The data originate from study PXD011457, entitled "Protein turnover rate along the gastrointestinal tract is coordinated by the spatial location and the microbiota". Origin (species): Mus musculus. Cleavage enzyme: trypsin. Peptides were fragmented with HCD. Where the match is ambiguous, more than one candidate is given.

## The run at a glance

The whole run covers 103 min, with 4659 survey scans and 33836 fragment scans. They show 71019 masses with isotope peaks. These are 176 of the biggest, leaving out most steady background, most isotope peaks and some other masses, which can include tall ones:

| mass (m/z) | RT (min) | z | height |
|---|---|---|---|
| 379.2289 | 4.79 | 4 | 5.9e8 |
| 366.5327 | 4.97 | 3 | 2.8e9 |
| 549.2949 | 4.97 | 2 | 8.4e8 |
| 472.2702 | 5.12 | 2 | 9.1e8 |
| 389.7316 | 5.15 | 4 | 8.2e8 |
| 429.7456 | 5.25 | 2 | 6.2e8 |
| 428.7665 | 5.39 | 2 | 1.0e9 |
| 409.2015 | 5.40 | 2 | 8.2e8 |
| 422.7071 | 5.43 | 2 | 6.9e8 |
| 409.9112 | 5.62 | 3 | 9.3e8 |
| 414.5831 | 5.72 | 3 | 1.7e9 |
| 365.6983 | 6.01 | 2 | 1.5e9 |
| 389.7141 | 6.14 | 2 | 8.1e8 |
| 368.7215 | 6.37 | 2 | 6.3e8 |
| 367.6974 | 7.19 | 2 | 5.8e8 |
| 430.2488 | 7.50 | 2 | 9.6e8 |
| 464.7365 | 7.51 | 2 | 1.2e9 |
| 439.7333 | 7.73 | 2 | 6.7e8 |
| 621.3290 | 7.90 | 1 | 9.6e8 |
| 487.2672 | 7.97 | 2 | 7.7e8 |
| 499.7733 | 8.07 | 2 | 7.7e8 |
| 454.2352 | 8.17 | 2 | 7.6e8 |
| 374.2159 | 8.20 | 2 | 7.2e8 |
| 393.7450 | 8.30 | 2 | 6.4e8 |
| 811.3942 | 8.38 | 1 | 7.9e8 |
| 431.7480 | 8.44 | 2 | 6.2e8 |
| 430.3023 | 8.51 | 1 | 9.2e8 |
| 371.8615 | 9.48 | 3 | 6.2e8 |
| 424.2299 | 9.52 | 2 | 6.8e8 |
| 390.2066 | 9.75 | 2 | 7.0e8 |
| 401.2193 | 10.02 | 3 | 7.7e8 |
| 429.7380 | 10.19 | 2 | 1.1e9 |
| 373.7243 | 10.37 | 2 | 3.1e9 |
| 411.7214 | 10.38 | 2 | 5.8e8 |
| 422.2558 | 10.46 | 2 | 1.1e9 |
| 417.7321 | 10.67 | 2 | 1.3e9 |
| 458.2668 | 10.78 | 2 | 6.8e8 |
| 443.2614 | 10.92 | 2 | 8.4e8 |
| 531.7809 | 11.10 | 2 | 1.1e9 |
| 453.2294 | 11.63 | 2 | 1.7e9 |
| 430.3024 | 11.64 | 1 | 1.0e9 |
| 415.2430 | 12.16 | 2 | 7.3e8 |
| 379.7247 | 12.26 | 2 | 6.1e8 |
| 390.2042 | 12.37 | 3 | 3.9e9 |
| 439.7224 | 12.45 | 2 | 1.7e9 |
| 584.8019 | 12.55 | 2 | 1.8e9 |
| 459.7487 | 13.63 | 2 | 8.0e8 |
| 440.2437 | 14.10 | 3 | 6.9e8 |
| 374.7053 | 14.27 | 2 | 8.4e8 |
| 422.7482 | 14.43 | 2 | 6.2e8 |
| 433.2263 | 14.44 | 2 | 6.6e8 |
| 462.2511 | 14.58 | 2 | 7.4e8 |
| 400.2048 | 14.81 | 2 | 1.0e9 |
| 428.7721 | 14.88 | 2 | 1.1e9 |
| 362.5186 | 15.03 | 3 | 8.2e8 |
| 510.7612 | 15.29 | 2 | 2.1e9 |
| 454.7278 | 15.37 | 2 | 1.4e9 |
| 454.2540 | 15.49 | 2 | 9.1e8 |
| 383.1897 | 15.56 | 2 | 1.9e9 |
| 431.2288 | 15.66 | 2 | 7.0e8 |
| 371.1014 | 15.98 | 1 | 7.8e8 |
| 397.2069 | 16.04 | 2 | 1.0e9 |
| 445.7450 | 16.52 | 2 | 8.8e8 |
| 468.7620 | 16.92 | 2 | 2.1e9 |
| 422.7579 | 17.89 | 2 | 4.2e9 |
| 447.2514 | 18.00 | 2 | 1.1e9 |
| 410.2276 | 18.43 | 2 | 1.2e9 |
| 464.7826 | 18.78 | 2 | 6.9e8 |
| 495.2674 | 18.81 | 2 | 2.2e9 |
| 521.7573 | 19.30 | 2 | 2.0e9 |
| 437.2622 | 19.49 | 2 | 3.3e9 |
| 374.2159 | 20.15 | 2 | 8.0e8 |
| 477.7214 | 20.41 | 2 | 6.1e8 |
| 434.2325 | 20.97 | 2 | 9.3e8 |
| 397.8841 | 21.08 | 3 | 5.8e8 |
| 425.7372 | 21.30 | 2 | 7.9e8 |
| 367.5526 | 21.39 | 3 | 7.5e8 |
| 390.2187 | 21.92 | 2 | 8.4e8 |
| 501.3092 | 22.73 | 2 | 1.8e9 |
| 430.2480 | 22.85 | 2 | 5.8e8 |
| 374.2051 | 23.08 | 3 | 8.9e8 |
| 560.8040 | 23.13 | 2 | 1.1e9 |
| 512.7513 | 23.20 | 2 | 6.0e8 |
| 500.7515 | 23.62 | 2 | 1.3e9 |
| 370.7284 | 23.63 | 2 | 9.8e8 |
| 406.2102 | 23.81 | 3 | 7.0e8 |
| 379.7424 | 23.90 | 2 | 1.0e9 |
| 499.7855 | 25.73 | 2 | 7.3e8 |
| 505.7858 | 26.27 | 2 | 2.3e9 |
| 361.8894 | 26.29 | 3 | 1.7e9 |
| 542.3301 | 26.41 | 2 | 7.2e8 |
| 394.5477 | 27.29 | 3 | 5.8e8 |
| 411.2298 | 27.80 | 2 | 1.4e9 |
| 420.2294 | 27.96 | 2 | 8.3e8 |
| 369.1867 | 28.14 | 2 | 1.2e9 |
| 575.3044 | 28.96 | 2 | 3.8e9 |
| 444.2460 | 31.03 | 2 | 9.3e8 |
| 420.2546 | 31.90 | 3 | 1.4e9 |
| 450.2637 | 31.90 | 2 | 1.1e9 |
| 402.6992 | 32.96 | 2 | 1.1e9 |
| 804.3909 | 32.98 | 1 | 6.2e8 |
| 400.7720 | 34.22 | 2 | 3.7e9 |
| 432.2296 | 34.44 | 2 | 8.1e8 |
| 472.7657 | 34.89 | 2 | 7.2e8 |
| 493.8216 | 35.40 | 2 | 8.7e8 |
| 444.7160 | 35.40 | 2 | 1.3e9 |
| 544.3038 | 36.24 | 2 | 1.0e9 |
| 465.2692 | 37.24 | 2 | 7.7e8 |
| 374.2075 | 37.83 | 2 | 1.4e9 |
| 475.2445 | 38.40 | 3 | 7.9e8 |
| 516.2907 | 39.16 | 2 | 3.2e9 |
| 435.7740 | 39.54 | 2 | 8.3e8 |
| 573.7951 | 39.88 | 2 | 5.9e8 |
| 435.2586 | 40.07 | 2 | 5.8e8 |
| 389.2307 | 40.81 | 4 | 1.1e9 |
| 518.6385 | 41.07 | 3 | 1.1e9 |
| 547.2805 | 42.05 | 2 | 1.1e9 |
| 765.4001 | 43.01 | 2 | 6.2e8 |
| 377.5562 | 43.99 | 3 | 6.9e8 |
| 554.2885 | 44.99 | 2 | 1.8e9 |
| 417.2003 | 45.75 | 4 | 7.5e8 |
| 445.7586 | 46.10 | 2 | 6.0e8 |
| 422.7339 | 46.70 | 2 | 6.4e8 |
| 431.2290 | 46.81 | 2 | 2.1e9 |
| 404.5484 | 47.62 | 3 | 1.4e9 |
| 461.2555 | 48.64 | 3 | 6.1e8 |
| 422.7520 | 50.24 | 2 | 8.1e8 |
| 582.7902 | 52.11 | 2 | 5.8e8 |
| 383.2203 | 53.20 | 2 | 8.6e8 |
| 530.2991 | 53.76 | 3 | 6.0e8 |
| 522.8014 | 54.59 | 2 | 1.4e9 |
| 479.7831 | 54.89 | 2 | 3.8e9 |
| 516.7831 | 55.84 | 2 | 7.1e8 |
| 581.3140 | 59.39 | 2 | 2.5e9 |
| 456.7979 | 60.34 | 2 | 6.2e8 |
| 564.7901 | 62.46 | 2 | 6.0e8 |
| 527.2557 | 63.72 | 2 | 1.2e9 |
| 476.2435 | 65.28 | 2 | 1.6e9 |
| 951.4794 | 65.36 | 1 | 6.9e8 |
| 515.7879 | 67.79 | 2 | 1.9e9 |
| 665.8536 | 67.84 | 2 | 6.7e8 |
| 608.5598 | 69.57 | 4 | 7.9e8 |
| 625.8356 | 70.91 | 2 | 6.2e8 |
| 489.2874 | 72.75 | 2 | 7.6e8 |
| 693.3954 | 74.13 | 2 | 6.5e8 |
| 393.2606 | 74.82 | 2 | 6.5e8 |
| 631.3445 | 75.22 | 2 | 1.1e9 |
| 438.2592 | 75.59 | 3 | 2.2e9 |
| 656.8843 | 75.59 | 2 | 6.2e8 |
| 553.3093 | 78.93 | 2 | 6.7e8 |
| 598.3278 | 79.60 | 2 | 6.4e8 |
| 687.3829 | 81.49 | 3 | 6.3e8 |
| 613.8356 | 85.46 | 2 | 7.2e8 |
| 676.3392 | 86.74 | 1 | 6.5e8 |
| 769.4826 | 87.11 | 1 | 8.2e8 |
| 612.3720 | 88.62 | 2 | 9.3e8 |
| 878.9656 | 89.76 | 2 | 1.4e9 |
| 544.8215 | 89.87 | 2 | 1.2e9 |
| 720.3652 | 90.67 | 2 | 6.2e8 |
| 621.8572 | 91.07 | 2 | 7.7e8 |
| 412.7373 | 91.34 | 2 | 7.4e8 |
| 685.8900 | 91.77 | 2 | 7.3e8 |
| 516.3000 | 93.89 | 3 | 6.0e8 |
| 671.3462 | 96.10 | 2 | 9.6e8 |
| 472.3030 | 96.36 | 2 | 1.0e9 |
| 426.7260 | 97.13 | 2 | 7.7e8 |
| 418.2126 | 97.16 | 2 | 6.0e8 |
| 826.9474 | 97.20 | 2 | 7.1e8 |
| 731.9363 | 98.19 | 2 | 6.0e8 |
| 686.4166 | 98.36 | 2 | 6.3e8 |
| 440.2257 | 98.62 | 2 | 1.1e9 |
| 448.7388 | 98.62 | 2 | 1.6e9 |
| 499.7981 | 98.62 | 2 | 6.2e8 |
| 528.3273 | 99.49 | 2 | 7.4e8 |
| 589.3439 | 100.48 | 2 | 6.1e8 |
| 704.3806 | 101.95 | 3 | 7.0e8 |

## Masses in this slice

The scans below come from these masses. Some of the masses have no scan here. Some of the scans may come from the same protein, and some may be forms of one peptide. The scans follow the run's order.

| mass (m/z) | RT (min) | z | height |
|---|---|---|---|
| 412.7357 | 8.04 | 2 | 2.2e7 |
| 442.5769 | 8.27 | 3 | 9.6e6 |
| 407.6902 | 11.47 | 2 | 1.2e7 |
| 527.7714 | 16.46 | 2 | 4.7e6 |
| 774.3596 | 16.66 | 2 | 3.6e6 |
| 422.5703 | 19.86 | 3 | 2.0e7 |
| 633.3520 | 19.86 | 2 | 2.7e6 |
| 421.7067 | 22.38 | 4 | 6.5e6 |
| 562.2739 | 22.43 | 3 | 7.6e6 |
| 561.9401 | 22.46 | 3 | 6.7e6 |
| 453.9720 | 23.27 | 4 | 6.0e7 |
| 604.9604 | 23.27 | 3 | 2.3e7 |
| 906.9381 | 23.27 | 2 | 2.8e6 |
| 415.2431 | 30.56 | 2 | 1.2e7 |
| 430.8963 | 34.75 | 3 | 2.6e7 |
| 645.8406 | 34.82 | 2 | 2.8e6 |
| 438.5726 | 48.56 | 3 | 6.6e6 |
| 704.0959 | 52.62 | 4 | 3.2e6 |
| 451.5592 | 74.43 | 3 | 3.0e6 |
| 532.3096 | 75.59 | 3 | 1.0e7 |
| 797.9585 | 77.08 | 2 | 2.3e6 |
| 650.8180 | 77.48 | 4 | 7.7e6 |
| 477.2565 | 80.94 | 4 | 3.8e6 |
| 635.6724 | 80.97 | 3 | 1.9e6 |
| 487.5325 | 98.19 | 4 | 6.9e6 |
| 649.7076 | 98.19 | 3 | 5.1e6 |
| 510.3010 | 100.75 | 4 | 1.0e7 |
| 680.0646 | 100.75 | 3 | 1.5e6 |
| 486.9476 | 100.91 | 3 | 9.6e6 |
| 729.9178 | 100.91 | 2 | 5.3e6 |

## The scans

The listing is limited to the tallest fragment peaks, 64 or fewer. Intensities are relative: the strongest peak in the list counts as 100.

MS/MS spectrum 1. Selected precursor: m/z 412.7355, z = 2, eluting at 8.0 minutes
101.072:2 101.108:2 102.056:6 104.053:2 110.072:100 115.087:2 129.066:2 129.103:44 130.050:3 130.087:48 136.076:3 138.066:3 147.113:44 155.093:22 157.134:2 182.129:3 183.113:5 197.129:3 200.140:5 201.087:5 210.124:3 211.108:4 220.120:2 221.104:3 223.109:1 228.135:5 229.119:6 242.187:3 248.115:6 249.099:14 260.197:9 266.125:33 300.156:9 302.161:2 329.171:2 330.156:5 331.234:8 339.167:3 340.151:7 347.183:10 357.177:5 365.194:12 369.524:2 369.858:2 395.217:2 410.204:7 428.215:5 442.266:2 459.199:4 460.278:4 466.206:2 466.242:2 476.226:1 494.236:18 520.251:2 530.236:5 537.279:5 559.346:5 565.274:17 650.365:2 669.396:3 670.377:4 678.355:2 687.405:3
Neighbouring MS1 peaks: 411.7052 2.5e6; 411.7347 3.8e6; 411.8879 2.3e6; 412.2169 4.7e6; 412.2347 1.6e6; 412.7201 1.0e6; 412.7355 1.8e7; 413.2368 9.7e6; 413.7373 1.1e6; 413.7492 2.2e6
Candidate peptides:
1. HQVEALK (99%)
Source protein: Transmembrane and coiled-coil domain-containing protein 3 (Tmco3, Q8BH01)
Fragment assignments:
101.072  immonium Q
101.108  immonium K
102.056  immonium E
110.072  immonium H
129.103  y1-H2O
130.087  y1-NH3
147.113  y1
200.140  int(QV-CO)
201.087  int(EA)
211.108  int(VE-H2O)
228.135  int(QV)
229.119  int(VE)
242.187  y2-H2O
248.115  b2-H2O
249.099  b2-NH3
260.197  y2
266.125  b2
300.156  int(VEA)
331.234  y3
339.167  int(QVE-H2O)
347.183  b3-H2O
357.177  int(QVE)
365.194  b3
428.215  int(QVEA)
442.266  y4-H2O
460.278  y4
466.242  a4
476.226  b4-H2O
494.236  b4
537.279  a5
559.346  y5
565.274  b5
650.365  a6
669.396  y6-H2O
670.377  y6-NH3
678.355  b6
687.405  y6

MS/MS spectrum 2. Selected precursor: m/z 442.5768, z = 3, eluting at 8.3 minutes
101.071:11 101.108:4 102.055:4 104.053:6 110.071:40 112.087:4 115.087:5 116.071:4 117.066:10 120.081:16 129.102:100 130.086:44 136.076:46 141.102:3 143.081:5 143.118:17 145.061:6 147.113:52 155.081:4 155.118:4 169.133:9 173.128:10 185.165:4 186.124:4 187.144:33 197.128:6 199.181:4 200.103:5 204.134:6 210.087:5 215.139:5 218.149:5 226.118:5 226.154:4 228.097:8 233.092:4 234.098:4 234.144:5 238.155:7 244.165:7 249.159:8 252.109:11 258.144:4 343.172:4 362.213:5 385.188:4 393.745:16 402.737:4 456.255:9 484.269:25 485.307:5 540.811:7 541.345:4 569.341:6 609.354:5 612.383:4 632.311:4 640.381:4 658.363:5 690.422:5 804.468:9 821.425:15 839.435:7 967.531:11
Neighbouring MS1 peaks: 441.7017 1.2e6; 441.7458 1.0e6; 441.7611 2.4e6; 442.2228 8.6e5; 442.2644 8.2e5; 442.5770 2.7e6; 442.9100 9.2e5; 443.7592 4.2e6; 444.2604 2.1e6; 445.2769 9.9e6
Candidate peptides: unknown

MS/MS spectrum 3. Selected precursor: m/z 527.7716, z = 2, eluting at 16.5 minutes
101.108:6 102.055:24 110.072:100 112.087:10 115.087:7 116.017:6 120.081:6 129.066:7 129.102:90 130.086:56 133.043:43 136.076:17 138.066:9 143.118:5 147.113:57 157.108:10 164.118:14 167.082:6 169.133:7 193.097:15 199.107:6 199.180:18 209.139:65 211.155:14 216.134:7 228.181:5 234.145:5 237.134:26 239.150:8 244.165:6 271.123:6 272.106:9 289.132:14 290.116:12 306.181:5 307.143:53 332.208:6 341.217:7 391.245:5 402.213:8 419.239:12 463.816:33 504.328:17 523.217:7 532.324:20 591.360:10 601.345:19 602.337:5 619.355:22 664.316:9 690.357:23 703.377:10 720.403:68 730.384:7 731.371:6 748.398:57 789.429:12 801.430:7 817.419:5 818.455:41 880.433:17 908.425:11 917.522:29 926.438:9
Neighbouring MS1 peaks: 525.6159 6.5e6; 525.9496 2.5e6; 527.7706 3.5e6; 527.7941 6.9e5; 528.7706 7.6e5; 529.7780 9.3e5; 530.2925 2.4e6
Candidate peptides:
1. RVYLSEC[Carbamidomethyl]K (99%)
Source protein: Plasminogen (Plg, P20918)
Fragment assignments:
101.108  immonium K
102.055  immonium E
112.087  immonium R-NH3
129.102  y1-H2O
130.086  y1-NH3
133.043  immonium C(cam)
136.076  immonium Y
147.113  y1
228.181  a2
239.150  b2-NH3
289.132  y2-H2O
290.116  y2-NH3
307.143  y2
391.245  a3
402.213  b3-NH3
419.239  b3
504.328  a4
523.217  y4
532.324  b4
591.360  a5
601.345  b5-H2O
619.355  b5
720.403  a6
730.384  b6-H2O
731.371  b6-NH3
748.398  b6
880.433  a7
908.425  b7

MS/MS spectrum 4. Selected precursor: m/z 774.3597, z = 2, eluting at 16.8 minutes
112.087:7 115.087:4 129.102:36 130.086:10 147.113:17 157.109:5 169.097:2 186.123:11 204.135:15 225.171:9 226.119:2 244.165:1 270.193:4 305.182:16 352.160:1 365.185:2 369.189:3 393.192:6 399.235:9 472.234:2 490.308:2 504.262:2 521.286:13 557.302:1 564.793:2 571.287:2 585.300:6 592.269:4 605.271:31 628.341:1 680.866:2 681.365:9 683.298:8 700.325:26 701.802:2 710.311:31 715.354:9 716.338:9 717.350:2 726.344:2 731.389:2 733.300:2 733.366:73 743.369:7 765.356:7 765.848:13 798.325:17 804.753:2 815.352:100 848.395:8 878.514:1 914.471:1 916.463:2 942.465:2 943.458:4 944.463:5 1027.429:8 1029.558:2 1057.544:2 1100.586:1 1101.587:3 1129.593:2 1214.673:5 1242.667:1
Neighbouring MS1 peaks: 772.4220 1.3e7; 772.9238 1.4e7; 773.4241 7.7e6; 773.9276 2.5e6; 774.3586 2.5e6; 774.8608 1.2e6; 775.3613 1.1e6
Candidate peptides:
1. RLEGEDDPDRSMK (99%)
Source protein: Chromogranin-A (Chga, P26339)
Fragment assignments:
112.087  immonium R-NH3
129.102  y1-H2O
130.086  y1-NH3
147.113  y1
270.193  b2
365.185  y3
369.189  int(PDR)
399.235  b3
504.262  y4-NH3
521.286  y4
557.302  a5
585.300  b5
592.269  b10++
683.298  b6-NH3
700.325  b6
715.354  y6-H2O
716.338  y6-NH3
733.366  y6
765.356  parent-H2O++
765.848  parent-NH3++
798.325  b7-NH3
815.352  b7
848.395  y7
1027.429  b9

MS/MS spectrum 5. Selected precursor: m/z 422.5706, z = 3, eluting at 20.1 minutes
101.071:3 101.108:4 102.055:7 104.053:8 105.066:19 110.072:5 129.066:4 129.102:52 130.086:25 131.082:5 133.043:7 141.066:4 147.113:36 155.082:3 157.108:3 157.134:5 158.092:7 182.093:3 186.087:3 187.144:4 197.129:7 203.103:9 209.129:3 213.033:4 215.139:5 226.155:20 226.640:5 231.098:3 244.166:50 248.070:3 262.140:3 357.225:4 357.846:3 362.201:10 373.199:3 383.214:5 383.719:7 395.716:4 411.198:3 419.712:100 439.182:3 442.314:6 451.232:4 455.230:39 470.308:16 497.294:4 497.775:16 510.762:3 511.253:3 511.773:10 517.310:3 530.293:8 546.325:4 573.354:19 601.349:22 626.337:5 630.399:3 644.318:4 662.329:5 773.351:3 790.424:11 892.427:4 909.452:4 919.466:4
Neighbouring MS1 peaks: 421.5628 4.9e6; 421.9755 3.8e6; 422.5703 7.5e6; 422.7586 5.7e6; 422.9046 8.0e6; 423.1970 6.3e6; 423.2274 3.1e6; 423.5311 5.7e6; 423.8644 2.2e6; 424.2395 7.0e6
Candidate peptides:
1. RRSPPEDAIPK (99%)
Source protein: Regulator of chromosome condensation (Rcc1, Q8VE37)
Fragment assignments:
101.108  immonium K
102.055  immonium E
129.102  y1-H2O
130.086  y1-NH3
147.113  y1
157.108  b2++
226.155  y2-H2O
244.166  y2
362.201  b6++
383.214  b3-NH3
411.198  b7-NH3++
419.712  b7++
439.182  int(PPED)
455.230  b8++
497.294  b4
511.773  b9++
892.427  b8-NH3
909.452  b8

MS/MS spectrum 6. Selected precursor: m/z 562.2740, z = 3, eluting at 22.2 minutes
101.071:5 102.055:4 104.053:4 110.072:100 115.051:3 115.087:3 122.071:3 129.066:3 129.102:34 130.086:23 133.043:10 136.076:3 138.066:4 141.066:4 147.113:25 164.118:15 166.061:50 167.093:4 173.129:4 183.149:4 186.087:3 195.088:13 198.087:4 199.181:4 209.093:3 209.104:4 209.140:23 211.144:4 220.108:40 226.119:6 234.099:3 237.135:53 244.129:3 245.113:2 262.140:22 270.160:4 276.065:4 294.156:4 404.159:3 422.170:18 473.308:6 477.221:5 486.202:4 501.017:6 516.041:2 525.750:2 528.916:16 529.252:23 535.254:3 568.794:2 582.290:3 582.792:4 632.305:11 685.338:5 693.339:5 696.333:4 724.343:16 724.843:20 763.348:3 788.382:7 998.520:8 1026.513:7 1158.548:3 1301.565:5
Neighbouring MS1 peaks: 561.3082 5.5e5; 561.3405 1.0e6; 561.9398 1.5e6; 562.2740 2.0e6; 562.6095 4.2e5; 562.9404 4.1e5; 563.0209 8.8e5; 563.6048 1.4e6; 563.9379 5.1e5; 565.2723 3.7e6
Candidate peptides:
1. VHGGAGSAQRMPLC[Carbamidomethyl]DK as its M+1 isotope (99%)
Source protein: PDZ and LIM domain protein 3 (Pdlim3, O70209)
Fragment assignments:
101.071  immonium Q
104.053  immonium M
110.072  immonium H
115.051  int(GG)
129.066  int(GA)
129.102  y1-H2O
130.086  y1-NH3
133.043  immonium C(cam)
147.113  y1
167.093  int(HG-CO)
183.149  int(PL-CO)
186.087  int(GGA)
195.088  int(HG)
209.140  a2
211.144  int(PL)
237.135  b2
244.129  y2-H2O
245.113  y2-NH3
262.140  y2
276.065  int(C[Carbamidomethyl]D)
294.156  b3
404.159  y3-H2O
422.170  y3
486.202  int(PLC[Carbamidomethyl]D)
528.916  y15+++
529.252  y15+++ M+1
535.254  y4
632.305  y5
724.343  y14++
724.843  y14++ M+1
763.348  y6

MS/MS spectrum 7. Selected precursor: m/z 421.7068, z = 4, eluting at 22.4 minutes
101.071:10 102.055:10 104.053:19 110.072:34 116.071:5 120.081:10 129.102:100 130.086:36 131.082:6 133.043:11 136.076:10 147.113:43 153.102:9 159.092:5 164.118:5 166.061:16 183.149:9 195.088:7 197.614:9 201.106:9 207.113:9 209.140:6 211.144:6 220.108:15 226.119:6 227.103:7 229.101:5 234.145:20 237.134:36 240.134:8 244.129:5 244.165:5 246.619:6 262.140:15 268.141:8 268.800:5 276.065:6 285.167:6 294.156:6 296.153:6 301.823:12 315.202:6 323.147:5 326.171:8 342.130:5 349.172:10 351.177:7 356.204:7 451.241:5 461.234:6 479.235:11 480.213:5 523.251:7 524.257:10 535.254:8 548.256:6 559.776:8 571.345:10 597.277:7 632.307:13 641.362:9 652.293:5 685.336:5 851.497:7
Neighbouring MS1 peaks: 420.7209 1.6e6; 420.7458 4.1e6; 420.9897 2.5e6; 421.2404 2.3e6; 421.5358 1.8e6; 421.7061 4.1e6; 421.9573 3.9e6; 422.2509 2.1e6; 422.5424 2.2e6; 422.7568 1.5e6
Candidate peptides:
1. VHGGAGSAQRMPLC[Carbamidomethyl]DK (99%)
Source protein: PDZ and LIM domain protein 3 (Pdlim3, O70209)
Fragment assignments:
101.071  immonium Q
104.053  immonium M
110.072  immonium H
129.102  y1-H2O
130.086  y1-NH3
133.043  immonium C(cam)
147.113  y1
209.140  a2
237.134  b2
244.129  y2-H2O
262.140  y2
294.156  b3
323.147  int(HGGA)
351.177  b4
356.204  int(AQR)
451.241  a6
461.234  b10++
479.235  b6
524.257  y8++
535.254  y4
548.256  b7-H2O
559.776  y9++
632.307  y5

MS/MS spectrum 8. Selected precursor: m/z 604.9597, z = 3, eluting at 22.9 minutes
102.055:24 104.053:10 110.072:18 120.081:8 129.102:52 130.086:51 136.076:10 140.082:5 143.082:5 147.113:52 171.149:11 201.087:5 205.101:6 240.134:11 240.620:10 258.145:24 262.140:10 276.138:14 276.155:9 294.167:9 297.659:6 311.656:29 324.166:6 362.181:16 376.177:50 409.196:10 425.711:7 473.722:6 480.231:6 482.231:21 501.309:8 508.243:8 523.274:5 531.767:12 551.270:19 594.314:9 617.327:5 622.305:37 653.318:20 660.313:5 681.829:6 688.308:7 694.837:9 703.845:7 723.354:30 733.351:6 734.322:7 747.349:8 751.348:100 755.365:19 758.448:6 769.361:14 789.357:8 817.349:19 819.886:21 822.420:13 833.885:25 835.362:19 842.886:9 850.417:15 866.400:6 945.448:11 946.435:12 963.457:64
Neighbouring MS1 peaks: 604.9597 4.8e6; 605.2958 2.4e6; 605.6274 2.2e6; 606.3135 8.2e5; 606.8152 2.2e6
Candidate peptides:
1. HRDAAAEVPSRDTMEK (99%)
Source protein: Chromogranin-A (Chga, P26339)
Fragment assignments:
102.055  immonium E
104.053  immonium M
110.072  immonium H
129.102  y1-H2O
130.086  y1-NH3
143.082  int(AA)
147.113  y1
201.087  int(AE)
205.101  b3++
240.620  b4++
258.145  y2-H2O
276.138  b5++
276.155  y2
294.167  b2
311.656  b6++
376.177  b7++
409.196  b3
425.711  b8++
473.722  y8-NH3++
480.231  b4
482.231  y8++
508.243  y4
523.274  a5
531.767  y9++
551.270  b5
594.314  a6
622.305  b6
653.318  b12++
688.308  int(PSRDTM)
694.837  b13-H2O++
703.845  b13++
723.354  a7
734.322  b7-NH3
751.348  b7
769.361  b14++
822.420  a8
833.885  b15++
850.417  b8
866.400  y7
945.448  y8-H2O
946.435  y8-NH3
963.457  y8

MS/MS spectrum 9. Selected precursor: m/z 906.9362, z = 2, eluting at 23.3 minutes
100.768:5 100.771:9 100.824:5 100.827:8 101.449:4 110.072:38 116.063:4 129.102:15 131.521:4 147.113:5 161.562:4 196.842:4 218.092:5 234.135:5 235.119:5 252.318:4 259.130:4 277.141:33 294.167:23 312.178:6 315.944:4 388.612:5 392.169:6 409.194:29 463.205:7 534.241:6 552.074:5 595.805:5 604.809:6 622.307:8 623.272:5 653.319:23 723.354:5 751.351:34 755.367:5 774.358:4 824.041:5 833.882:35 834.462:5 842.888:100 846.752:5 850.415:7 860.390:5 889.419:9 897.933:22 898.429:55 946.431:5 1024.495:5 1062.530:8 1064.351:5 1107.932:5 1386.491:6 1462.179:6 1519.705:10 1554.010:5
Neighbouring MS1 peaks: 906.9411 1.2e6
The same neutral mass as scan 8, in a different charge state and at about the same time. Recurring here: that scan's b2, b3, b6, b7, b8, b12++, b15++ and y1.
Candidate peptides:
1. HRDAAAEVPSRDTMEK (99%)
Source protein: Chromogranin-A (Chga, P26339)
Fragment assignments:
110.072  immonium H
129.102  y1-H2O
147.113  y1
259.130  y2-NH3
277.141  b2-NH3
294.167  b2
392.169  b3-NH3
409.194  b3
463.205  b4-NH3
534.241  b5-NH3
595.805  b11++
622.307  b6
623.272  y5
653.319  b12++
723.354  a7
751.351  b7
833.882  b15++
850.415  b8
897.933  parent-H2O++
898.429  parent-NH3++
946.431  y8-NH3
1062.530  y9
1519.705  y14

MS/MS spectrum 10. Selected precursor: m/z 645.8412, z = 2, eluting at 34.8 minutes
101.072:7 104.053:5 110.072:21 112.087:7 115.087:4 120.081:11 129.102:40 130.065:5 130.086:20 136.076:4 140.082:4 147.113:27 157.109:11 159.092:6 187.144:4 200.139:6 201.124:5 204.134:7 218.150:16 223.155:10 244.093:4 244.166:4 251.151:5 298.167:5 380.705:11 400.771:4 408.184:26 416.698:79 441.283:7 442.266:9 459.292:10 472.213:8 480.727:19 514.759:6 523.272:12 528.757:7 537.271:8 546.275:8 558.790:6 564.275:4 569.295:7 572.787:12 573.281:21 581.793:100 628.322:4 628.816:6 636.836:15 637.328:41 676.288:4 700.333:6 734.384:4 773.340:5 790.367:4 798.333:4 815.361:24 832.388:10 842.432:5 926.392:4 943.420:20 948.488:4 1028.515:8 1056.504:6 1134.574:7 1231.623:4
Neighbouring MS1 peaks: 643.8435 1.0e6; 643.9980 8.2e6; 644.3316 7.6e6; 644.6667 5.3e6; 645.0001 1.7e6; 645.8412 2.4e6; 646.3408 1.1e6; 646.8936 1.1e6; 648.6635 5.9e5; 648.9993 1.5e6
Candidate peptides:
1. RWSRMDQLAK (99%)
Source protein: Chromogranin-A (Chga, P26339)
Fragment assignments:
101.072  immonium Q
104.053  immonium M
112.087  immonium R-NH3
129.102  y1-H2O
130.086  y1-NH3
147.113  y1
159.092  immonium W
200.139  y2-H2O
201.124  y2-NH3
218.150  y2
244.093  int(DQ)
408.184  b6-NH3++
416.698  b6++
441.283  y4-H2O
442.266  y4-NH3
459.292  y4
472.213  b7-NH3++
480.727  b7++
528.757  b8-NH3++
537.271  b8++
558.790  y9-H2O++
564.275  b9-NH3++
569.295  b4-NH3
572.787  b9++
636.836  parent-H2O++
637.328  parent-NH3++
700.333  b5-NH3
815.361  b6-NH3
832.388  b6
943.420  b7-NH3
948.488  y8
1056.504  b8-NH3
1134.574  y9

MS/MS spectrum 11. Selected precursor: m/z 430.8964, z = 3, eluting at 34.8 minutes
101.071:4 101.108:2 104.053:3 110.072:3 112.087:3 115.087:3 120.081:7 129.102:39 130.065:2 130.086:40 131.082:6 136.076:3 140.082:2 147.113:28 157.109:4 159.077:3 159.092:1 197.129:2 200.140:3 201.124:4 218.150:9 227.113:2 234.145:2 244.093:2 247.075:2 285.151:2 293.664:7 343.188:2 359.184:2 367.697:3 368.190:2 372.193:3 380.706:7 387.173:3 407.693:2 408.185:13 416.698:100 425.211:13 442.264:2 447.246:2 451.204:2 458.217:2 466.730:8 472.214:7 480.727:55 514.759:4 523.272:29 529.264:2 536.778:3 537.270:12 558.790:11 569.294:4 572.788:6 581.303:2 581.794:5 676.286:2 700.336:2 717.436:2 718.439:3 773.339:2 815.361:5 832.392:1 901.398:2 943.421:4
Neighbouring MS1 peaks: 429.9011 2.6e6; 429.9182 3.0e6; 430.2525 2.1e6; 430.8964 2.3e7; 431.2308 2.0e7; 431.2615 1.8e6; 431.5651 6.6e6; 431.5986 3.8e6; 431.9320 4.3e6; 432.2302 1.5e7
Same neutral mass as scan 10, at another charge and at about the same time. Recurring here: that scan's b6, b6++, b7++, b8++, b9++, y1 and y2.
Candidate peptides:
1. RWSRMDQLAK (99%)
Source protein: Chromogranin-A (Chga, P26339)
Fragment assignments:
101.071  immonium Q
101.108  immonium K
104.053  immonium M
112.087  immonium R-NH3
129.102  y1-H2O
130.086  y1-NH3
147.113  y1
159.092  immonium W
200.140  y2-H2O
201.124  y2-NH3
218.150  y2
244.093  int(DQ)
247.075  int(MD)
285.151  b4-NH3++
293.664  b4++
343.188  b2
359.184  b5++
407.693  b6-H2O++
408.185  b6-NH3++
416.698  b6++
442.264  y4-NH3
472.214  b7-NH3++
480.727  b7++
537.270  b8++
558.790  y9-H2O++
569.294  b4-NH3
572.788  b9++
700.336  b5-NH3
815.361  b6-NH3
832.392  b6
943.421  b7-NH3

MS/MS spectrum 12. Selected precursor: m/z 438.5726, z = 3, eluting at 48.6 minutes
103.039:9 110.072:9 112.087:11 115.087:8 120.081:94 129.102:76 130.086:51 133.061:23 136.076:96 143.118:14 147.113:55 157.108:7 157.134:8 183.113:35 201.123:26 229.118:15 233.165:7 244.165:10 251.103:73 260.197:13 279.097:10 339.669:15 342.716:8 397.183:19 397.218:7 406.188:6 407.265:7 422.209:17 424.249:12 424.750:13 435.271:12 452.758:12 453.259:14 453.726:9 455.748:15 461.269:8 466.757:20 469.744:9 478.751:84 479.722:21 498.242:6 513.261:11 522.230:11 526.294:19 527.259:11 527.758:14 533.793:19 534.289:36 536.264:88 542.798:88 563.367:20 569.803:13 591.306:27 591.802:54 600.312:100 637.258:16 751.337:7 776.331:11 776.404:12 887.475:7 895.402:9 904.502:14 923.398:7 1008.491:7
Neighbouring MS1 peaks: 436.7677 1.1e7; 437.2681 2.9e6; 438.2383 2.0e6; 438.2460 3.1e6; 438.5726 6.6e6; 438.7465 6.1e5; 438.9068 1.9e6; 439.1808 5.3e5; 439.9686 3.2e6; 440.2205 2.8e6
Candidate peptides:
1. LDYSRDRFLK as its M+1 isotope (99%)
Source protein: Beta-galactosidase (Glb1, P23780)
Fragment assignments:
112.087  immonium R-NH3
120.081  immonium F
129.102  y1-H2O
130.086  y1-NH3
136.076  immonium Y
147.113  y1
201.123  a2
229.118  b2
251.103  int(YS)
260.197  y2
279.097  int(DY)
407.265  y3
452.758  y7-NH3++
453.259  y7-NH3++ M+1
453.726  b7++
461.269  y7++
522.230  int(DYSR)
527.259  b8++
527.758  b8++ M+1
533.793  y8-H2O++
534.289  y8-NH3++
542.798  y8++
563.367  y4
591.306  y9-H2O++
591.802  y9-NH3++
600.312  y9++
904.502  y7-NH3

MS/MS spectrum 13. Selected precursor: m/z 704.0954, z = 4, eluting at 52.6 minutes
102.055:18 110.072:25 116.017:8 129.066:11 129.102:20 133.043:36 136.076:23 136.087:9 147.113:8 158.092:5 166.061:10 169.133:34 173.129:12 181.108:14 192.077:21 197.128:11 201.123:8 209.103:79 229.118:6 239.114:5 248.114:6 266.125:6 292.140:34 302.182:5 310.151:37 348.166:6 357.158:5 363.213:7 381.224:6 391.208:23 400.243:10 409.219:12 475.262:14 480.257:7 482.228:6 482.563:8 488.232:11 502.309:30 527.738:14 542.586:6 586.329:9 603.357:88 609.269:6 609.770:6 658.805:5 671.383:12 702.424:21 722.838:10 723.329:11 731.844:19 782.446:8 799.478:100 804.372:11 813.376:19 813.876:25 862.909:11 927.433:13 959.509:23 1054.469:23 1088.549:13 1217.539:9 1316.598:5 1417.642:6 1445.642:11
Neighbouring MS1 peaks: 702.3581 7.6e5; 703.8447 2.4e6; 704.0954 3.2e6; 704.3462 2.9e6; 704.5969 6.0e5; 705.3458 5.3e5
Candidate peptides:
1. AHTVPAHQDRAYDYVEC[Carbamidomethyl]PVTGARAK as its M+1 isotope (99%)
Source protein: Holocytochrome c-type synthase (Hccs, P53702)
Fragment assignments:
102.055  immonium E
110.072  immonium H
129.066  int(GA)
129.102  y1-H2O
133.043  immonium C(cam)
136.076  immonium Y
147.113  y1
169.133  int(VP-CO)
181.108  a2
197.128  int(VP)
201.123  y2-NH3
209.103  b2
229.118  int(VE)
239.114  int(HT)
266.125  int(HQ)
292.140  b3-H2O
302.182  y6++
310.151  b3
357.158  int(C[Carbamidomethyl]PV)
381.224  a4
391.208  b4-H2O
400.243  y8++
409.219  b4
480.257  y9++
488.232  b13+++
502.309  y5
542.586  b14+++
586.329  y6-NH3
603.357  y6
702.424  y7
722.838  b13-H2O++
723.329  b13-NH3++
731.844  b13++
782.446  y8-NH3
799.478  y8
804.372  b14-H2O++
813.376  b14++
813.876  b14++ M+1
862.909  b15++
927.433  b16++
959.509  y9
1088.549  y10
1445.642  b13-NH3

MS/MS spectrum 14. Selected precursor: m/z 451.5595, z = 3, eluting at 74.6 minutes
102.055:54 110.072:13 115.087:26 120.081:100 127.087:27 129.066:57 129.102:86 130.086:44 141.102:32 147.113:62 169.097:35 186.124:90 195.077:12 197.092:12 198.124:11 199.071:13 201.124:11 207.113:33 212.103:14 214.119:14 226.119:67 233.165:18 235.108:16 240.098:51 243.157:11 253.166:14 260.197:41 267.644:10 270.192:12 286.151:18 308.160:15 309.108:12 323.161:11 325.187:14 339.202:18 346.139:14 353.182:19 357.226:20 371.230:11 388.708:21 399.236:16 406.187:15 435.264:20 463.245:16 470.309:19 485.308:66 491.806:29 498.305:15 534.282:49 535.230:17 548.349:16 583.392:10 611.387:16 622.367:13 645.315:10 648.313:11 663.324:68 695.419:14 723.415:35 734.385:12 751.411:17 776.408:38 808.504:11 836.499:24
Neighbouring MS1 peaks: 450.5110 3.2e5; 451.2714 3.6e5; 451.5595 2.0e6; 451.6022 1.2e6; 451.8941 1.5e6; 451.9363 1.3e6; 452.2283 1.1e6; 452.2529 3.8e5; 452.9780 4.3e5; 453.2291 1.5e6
Candidate peptides:
1. NVESFLEAC[Carbamidomethyl]RK (99%)
Source protein: Leucine-rich repeat and calponin homology domain-containing protein 4 (Lrch4, Q921G6)
Fragment assignments:
102.055  immonium E
120.081  immonium F
129.102  y1-H2O
130.086  y1-NH3
147.113  y1
186.124  a2
197.092  b2-NH3
214.119  b2
267.644  y4++
323.161  y5-H2O++
388.708  y6++
463.245  y3
534.282  y4
645.315  y5-H2O
663.324  y5
776.408  y6

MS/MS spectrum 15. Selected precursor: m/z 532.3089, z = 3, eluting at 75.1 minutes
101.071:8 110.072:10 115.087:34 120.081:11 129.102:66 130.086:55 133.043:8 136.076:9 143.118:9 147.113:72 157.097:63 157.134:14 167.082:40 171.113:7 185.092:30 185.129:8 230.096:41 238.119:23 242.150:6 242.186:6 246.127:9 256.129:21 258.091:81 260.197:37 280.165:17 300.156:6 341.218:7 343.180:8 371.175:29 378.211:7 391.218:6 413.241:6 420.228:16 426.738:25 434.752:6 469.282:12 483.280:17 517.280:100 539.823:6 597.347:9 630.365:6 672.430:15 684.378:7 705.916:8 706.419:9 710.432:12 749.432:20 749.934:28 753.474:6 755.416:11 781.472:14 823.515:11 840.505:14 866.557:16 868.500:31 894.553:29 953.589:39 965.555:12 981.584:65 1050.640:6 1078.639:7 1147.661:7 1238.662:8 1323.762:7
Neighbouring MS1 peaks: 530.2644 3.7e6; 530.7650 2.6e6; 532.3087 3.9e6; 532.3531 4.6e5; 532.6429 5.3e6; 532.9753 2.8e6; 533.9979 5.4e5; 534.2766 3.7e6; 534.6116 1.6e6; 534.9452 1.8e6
Candidate peptides:
1. PSAIQQRAILPC[Carbamidomethyl]IK (50%)
2. PSAIQQRAIIPC[Carbamidomethyl]IK (50%)
Source protein: Eukaryotic initiation factor 4A-I (Eif4a1, P60843) (or a close relative)
Fragment assignments, assuming the first:
101.071  immonium Q
129.102  y1-H2O
130.086  y1-NH3
133.043  immonium C(cam)
147.113  y1
157.097  a2
157.134  int(AI-CO)
167.082  b2-H2O
185.092  b2
185.129  int(AI)
230.096  int(PC[Carbamidomethyl]-CO)
238.119  b3-H2O
242.150  int(IQ)
242.186  y2-H2O
256.129  b3
258.091  int(PC[Carbamidomethyl])
260.197  y2
371.175  int(LPC[Carbamidomethyl])
391.218  b7++
420.228  y3
426.738  b8++
483.280  b9++
517.280  y4
539.823  b10++
630.365  y5
705.916  y12++
706.419  y12++ M+1
749.432  y13++
749.934  y13++ M+1
965.555  b9
1050.640  a10
1078.639  b10

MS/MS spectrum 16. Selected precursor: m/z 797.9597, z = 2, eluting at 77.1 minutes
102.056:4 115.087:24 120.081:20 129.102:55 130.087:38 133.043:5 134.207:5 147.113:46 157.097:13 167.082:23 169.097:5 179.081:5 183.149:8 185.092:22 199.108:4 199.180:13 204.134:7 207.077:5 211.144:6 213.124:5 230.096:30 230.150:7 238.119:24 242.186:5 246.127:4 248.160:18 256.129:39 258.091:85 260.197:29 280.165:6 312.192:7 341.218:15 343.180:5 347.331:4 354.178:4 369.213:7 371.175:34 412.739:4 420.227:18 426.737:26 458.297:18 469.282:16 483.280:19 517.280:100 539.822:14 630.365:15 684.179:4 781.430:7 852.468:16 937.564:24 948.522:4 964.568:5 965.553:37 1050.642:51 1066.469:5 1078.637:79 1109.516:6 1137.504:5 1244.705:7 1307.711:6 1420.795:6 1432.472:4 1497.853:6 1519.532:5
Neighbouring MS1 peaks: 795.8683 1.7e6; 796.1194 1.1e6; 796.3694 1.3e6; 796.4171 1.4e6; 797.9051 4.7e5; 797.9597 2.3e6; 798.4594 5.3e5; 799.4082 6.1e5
Candidate peptides:
1. PSAIQQRAILPC[Carbamidomethyl]IK (50%)
2. PSAIQQRAIIPC[Carbamidomethyl]IK (50%)
Source protein: Eukaryotic initiation factor 4A-I (Eif4a1, P60843) (or a close relative)
Fragment assignments, assuming the first:
129.102  y1-H2O
130.087  y1-NH3
133.043  immonium C(cam)
147.113  y1
157.097  a2
167.082  b2-H2O
183.149  int(LP-CO)
185.092  b2
211.144  int(LP)
230.096  int(PC[Carbamidomethyl]-CO)
238.119  b3-H2O
242.186  y2-H2O
256.129  b3
258.091  int(PC[Carbamidomethyl])
260.197  y2
341.218  a4
369.213  b4
371.175  int(LPC[Carbamidomethyl])
420.227  y3
426.737  b8++
483.280  b9++
517.280  y4
539.822  b10++
630.365  y5
781.430  b7
852.468  b8
937.564  a9
948.522  b9-NH3
965.553  b9
1050.642  a10
1078.637  b10
1497.853  y13

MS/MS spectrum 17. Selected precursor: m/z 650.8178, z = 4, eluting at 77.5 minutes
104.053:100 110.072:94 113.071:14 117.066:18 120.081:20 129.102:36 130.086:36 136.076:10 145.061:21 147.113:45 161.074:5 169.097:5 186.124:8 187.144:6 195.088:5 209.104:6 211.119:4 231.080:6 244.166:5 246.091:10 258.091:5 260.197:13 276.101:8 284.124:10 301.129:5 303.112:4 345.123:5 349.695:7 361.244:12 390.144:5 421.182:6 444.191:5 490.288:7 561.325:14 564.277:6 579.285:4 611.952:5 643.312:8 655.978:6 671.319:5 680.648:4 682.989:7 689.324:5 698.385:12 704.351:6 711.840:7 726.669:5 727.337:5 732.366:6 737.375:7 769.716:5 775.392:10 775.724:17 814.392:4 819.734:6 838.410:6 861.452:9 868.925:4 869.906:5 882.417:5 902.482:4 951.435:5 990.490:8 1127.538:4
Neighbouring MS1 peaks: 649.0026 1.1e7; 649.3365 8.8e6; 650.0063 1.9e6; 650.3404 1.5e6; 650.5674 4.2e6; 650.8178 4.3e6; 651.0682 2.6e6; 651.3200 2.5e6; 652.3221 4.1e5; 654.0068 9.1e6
Candidate peptides: unidentified

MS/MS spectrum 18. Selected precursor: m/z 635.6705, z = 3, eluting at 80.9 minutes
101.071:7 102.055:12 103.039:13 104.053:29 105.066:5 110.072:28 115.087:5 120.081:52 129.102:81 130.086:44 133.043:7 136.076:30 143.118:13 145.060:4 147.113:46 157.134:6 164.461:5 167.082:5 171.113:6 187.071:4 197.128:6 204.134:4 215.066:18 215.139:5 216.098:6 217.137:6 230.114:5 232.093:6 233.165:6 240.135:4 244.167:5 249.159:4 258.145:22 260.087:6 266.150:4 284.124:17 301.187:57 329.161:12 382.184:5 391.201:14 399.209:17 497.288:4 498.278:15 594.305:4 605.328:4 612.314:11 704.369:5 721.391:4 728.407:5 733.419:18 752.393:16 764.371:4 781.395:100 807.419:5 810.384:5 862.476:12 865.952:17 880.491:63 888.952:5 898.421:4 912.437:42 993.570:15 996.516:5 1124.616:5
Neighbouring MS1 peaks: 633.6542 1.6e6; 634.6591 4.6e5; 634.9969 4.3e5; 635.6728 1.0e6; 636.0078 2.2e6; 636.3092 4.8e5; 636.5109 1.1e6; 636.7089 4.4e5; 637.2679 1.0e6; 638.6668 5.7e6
Candidate peptides:
1. NQRVPADMIFLRTSEK (99%)
Source protein: Probable phospholipid-transporting ATPase IIA (Atp9a, O70228)
Fragment assignments:
101.071  immonium Q
102.055  immonium E
104.053  immonium M
120.081  immonium F
129.102  y1-H2O
130.086  y1-NH3
147.113  y1
187.071  int(AD)
197.128  int(VP)
258.145  y2-H2O
284.124  int(PAD)
382.184  b3-NH3
391.201  b7++
399.209  b3
497.288  y8++
498.278  b4
704.369  y12++
721.391  b12++
733.419  y6
764.371  b7-NH3
781.395  b7
862.476  y7-H2O
880.491  y7
912.437  b8
993.570  y8
1124.616  y9

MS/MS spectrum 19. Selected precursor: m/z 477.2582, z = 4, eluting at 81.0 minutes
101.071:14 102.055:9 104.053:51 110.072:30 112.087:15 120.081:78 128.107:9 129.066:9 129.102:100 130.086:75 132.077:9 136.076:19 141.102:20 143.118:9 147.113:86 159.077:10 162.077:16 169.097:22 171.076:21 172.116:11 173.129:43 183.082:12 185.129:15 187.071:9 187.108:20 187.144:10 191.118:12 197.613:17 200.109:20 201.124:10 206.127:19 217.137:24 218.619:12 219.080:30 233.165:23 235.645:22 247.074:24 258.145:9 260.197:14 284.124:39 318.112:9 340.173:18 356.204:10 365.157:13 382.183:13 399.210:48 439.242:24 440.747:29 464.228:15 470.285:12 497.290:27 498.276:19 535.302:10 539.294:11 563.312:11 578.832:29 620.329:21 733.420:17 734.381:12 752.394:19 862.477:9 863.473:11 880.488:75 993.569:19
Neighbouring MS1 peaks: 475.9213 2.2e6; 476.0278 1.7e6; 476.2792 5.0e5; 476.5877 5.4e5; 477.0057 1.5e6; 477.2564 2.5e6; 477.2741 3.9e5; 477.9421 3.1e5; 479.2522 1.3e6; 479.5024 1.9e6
Candidate peptides:
1. NQRVPADMIFLRTSEK as its M+1 isotope (99%)
Source protein: Probable phospholipid-transporting ATPase IIA (Atp9a, O70228)
Fragment assignments:
101.071  immonium Q
102.055  immonium E
104.053  immonium M
112.087  immonium R-NH3
120.081  immonium F
129.102  y1-H2O
130.086  y1-NH3
141.102  int(PA-CO)
147.113  y1
159.077  int(AD-CO)
169.097  int(PA)
187.071  int(AD)
200.109  b3++
219.080  int(DM-CO)
247.074  int(DM)
258.145  y2-H2O
284.124  int(PAD)
318.112  int(ADM)
382.183  b3-NH3
399.210  b3
440.747  y7++
470.285  a4
497.290  y8++
498.276  b4
733.420  y6
862.477  y7-H2O
880.488  y7
993.569  y8

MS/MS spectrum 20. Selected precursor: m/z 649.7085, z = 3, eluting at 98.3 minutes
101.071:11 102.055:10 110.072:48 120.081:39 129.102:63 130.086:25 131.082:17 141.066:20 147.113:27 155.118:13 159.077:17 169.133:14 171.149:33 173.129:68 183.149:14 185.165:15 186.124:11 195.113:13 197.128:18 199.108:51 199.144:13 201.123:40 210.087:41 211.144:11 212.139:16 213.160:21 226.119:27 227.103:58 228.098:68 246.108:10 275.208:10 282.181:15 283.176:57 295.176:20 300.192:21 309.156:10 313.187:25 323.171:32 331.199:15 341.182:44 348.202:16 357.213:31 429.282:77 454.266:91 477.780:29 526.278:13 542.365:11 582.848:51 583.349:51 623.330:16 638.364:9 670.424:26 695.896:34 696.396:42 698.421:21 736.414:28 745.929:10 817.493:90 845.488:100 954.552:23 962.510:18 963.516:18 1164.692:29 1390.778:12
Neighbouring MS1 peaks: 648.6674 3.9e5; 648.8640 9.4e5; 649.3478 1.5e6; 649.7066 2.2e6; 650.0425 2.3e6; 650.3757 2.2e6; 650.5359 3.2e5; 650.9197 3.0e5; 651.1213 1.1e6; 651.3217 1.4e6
Candidate peptides:
1. GTSIVVPEPLHFQLPGKK (99%)
Source protein: Ufm1-specific protease 2 (Ufsp2, Q99K23)
Fragment assignments:
101.071  immonium Q
102.055  immonium E
110.072  immonium H
120.081  immonium F
129.102  y1-H2O
130.086  y1-NH3
131.082  a2
141.066  b2-H2O
147.113  y1
159.077  b2
228.098  b3-H2O
246.108  b3
275.208  y2
282.181  int(SIV-H2O)
283.176  int(PGK)
300.192  int(SIV)
341.182  b4-H2O
348.202  int(PLH)
429.282  y4
477.780  y8++
526.278  int(LHFQ)
542.365  y5
582.848  y10++
583.349  y10++ M+1
623.330  int(PLHFQ)
638.364  y11-H2O++
670.424  y6
695.896  y12++
696.396  y12++ M+1
736.414  int(PLHFQL)
817.493  y7
954.552  y8
1164.692  y10
1390.778  y12
Apparently also in the isolation window: ILRDSIFPPQI (2+), giving y3 357.213, y4 454.266, b6 698.421, b7 845.488

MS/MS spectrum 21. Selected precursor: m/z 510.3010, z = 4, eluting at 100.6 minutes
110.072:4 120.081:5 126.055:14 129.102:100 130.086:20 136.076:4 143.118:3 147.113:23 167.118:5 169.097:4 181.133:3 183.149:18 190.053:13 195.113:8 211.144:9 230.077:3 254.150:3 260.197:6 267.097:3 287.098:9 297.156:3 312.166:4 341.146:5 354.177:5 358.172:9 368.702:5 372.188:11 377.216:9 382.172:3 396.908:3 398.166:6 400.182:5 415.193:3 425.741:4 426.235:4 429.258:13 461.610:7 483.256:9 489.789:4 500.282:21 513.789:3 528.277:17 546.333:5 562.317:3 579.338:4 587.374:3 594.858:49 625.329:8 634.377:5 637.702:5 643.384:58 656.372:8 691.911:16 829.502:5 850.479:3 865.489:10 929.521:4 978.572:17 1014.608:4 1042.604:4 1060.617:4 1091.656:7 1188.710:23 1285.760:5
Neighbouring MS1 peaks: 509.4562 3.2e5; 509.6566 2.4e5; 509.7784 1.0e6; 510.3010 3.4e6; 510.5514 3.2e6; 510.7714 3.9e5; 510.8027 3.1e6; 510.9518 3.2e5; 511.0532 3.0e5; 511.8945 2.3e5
Candidate peptides:
1. KGGDGIKPPPIIGRFGTSLK (99%)
Source protein: Obg-like ATPase 1 (Ola1, Q9CZ30)
Fragment assignments:
120.081  immonium F
129.102  y1-H2O
130.086  y1-NH3
147.113  y1
167.118  int(PP-CO)
169.097  b2-NH3
183.149  int(PI-CO)
195.113  int(PP)
211.144  int(PI)
230.077  int(GGD)
260.197  y2
287.098  int(GGDG)
341.146  b4-NH3
358.172  b4
368.702  b8-NH3++
377.216  b8++
396.908  y11+++
398.166  b5-NH3
415.193  b5
425.741  b9++
429.258  y12+++
461.610  y13+++
489.789  y9++
500.282  a6
528.277  b6
546.333  y10++
594.858  y11++
634.377  y12-H2O++
643.384  y12++
656.372  b7
691.911  y13++
850.479  b9
865.489  y8
929.521  b10-H2O
978.572  y9
1042.604  b11-H2O
1060.617  b11
1091.656  y10
1188.710  y11
1285.760  y12

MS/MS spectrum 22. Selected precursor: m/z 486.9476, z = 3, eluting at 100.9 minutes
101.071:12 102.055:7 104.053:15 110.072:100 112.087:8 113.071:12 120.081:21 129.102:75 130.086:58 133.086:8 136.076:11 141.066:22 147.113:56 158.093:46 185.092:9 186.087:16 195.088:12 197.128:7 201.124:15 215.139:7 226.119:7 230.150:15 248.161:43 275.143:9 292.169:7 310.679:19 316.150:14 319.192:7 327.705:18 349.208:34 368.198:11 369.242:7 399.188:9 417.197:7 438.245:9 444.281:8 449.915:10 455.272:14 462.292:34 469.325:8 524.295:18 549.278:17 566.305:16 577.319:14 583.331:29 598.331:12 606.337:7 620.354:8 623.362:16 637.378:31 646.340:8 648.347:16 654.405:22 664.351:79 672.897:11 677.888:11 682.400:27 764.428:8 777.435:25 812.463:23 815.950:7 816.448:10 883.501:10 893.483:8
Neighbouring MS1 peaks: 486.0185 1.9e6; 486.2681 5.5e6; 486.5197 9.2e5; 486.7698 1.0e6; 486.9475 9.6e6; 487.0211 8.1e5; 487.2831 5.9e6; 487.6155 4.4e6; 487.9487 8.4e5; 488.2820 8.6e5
Candidate peptides:
1. NALRQVLSDLTTK (99%)
Source protein: Ufm1-specific protease 2 (Ufsp2, Q99K23)
Fragment assignments:
101.071  immonium Q
112.087  immonium R-NH3
129.102  y1-H2O
130.086  y1-NH3
147.113  y1
158.093  a2
186.087  b2
197.128  int(LT-H2O)
201.124  int(LS)
215.139  int(LT)
230.150  y2-H2O
248.161  y2
292.169  b5++
316.150  int(LSD)
349.208  y3
417.197  int(SDLT)
438.245  b4-NH3
444.281  y4-H2O
455.272  b4
462.292  y4
566.305  b5-NH3
577.319  y5
583.331  b5
606.337  b11++
637.378  y11++
646.340  y6-H2O
648.347  b12-NH3++
654.405  a6
664.351  y6
672.897  y12++
682.400  b6
777.435  y7

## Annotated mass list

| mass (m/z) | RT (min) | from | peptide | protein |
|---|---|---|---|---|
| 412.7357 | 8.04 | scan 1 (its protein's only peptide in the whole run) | HQVEALK | Tmco3 (rests on one peptide) |
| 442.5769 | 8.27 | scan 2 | not assigned | - |
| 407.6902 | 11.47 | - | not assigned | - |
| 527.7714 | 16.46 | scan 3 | RVYLSEC[Carbamidomethyl]K | Plg |
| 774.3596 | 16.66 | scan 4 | RLEGEDDPDRSMK | Chga |
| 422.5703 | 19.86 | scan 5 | RRSPPEDAIPK | Rcc1 |
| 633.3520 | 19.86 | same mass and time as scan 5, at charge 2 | RRSPPEDAIPK | Rcc1 |
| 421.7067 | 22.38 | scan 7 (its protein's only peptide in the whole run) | VHGGAGSAQRMPLC[Carbamidomethyl]DK | Pdlim3 (rests on one peptide) |
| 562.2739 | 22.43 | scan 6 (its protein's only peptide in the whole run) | VHGGAGSAQRMPLC[Carbamidomethyl]DK as its M+1 isotope | Pdlim3 (rests on one peptide) |
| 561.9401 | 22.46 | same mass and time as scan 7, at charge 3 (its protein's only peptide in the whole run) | VHGGAGSAQRMPLC[Carbamidomethyl]DK | Pdlim3 (rests on one peptide) |
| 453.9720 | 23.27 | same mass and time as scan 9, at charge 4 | HRDAAAEVPSRDTMEK | Chga |
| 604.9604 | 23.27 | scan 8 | HRDAAAEVPSRDTMEK | Chga |
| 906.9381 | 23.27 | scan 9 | HRDAAAEVPSRDTMEK | Chga |
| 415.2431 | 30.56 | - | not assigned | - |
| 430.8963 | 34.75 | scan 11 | RWSRMDQLAK | Chga |
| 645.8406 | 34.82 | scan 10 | RWSRMDQLAK | Chga |
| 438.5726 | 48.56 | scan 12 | LDYSRDRFLK as its M+1 isotope | Glb1 |
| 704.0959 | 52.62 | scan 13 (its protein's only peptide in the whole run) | AHTVPAHQDRAYDYVEC[Carbamidomethyl]PVTGARAK as its M+1 isotope | Hccs (rests on one peptide) |
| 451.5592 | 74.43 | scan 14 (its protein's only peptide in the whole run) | NVESFLEAC[Carbamidomethyl]RK | Lrch4 (rests on one peptide) |
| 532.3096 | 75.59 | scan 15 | PSAIQQRAILPC[Carbamidomethyl]IK (I or L uncertain) | Eif4a1 (or a close relative) |
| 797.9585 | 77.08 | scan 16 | PSAIQQRAILPC[Carbamidomethyl]IK (I or L uncertain) | Eif4a1 (or a close relative) |
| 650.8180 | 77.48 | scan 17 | not assigned | - |
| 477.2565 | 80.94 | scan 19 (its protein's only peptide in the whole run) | NQRVPADMIFLRTSEK as its M+1 isotope | Atp9a (rests on one peptide) |
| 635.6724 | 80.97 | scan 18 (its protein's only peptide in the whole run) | NQRVPADMIFLRTSEK | Atp9a (rests on one peptide) |
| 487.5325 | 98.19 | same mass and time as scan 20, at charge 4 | GTSIVVPEPLHFQLPGKK | Ufsp2 |
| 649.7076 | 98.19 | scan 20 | GTSIVVPEPLHFQLPGKK | Ufsp2 |
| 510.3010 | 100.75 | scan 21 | KGGDGIKPPPIIGRFGTSLK | Ola1 |
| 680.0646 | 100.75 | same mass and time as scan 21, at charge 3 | KGGDGIKPPPIIGRFGTSLK | Ola1 |
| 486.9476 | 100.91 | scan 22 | NALRQVLSDLTTK | Ufsp2 |
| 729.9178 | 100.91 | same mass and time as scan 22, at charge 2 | NALRQVLSDLTTK | Ufsp2 |

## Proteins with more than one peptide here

- Scans 4, 8, 9, 10 and 11: 3 peptides of Chromogranin-A (Chga, P26339). These scans cover residues 137-152, 357-366 and 373-385 of its 463 residues.
- Scans 20 and 22: 2 peptides of Ufm1-specific protease 2 (Ufsp2, Q99K23). These scans cover residues 27-39 and 182-199 of its 461 residues.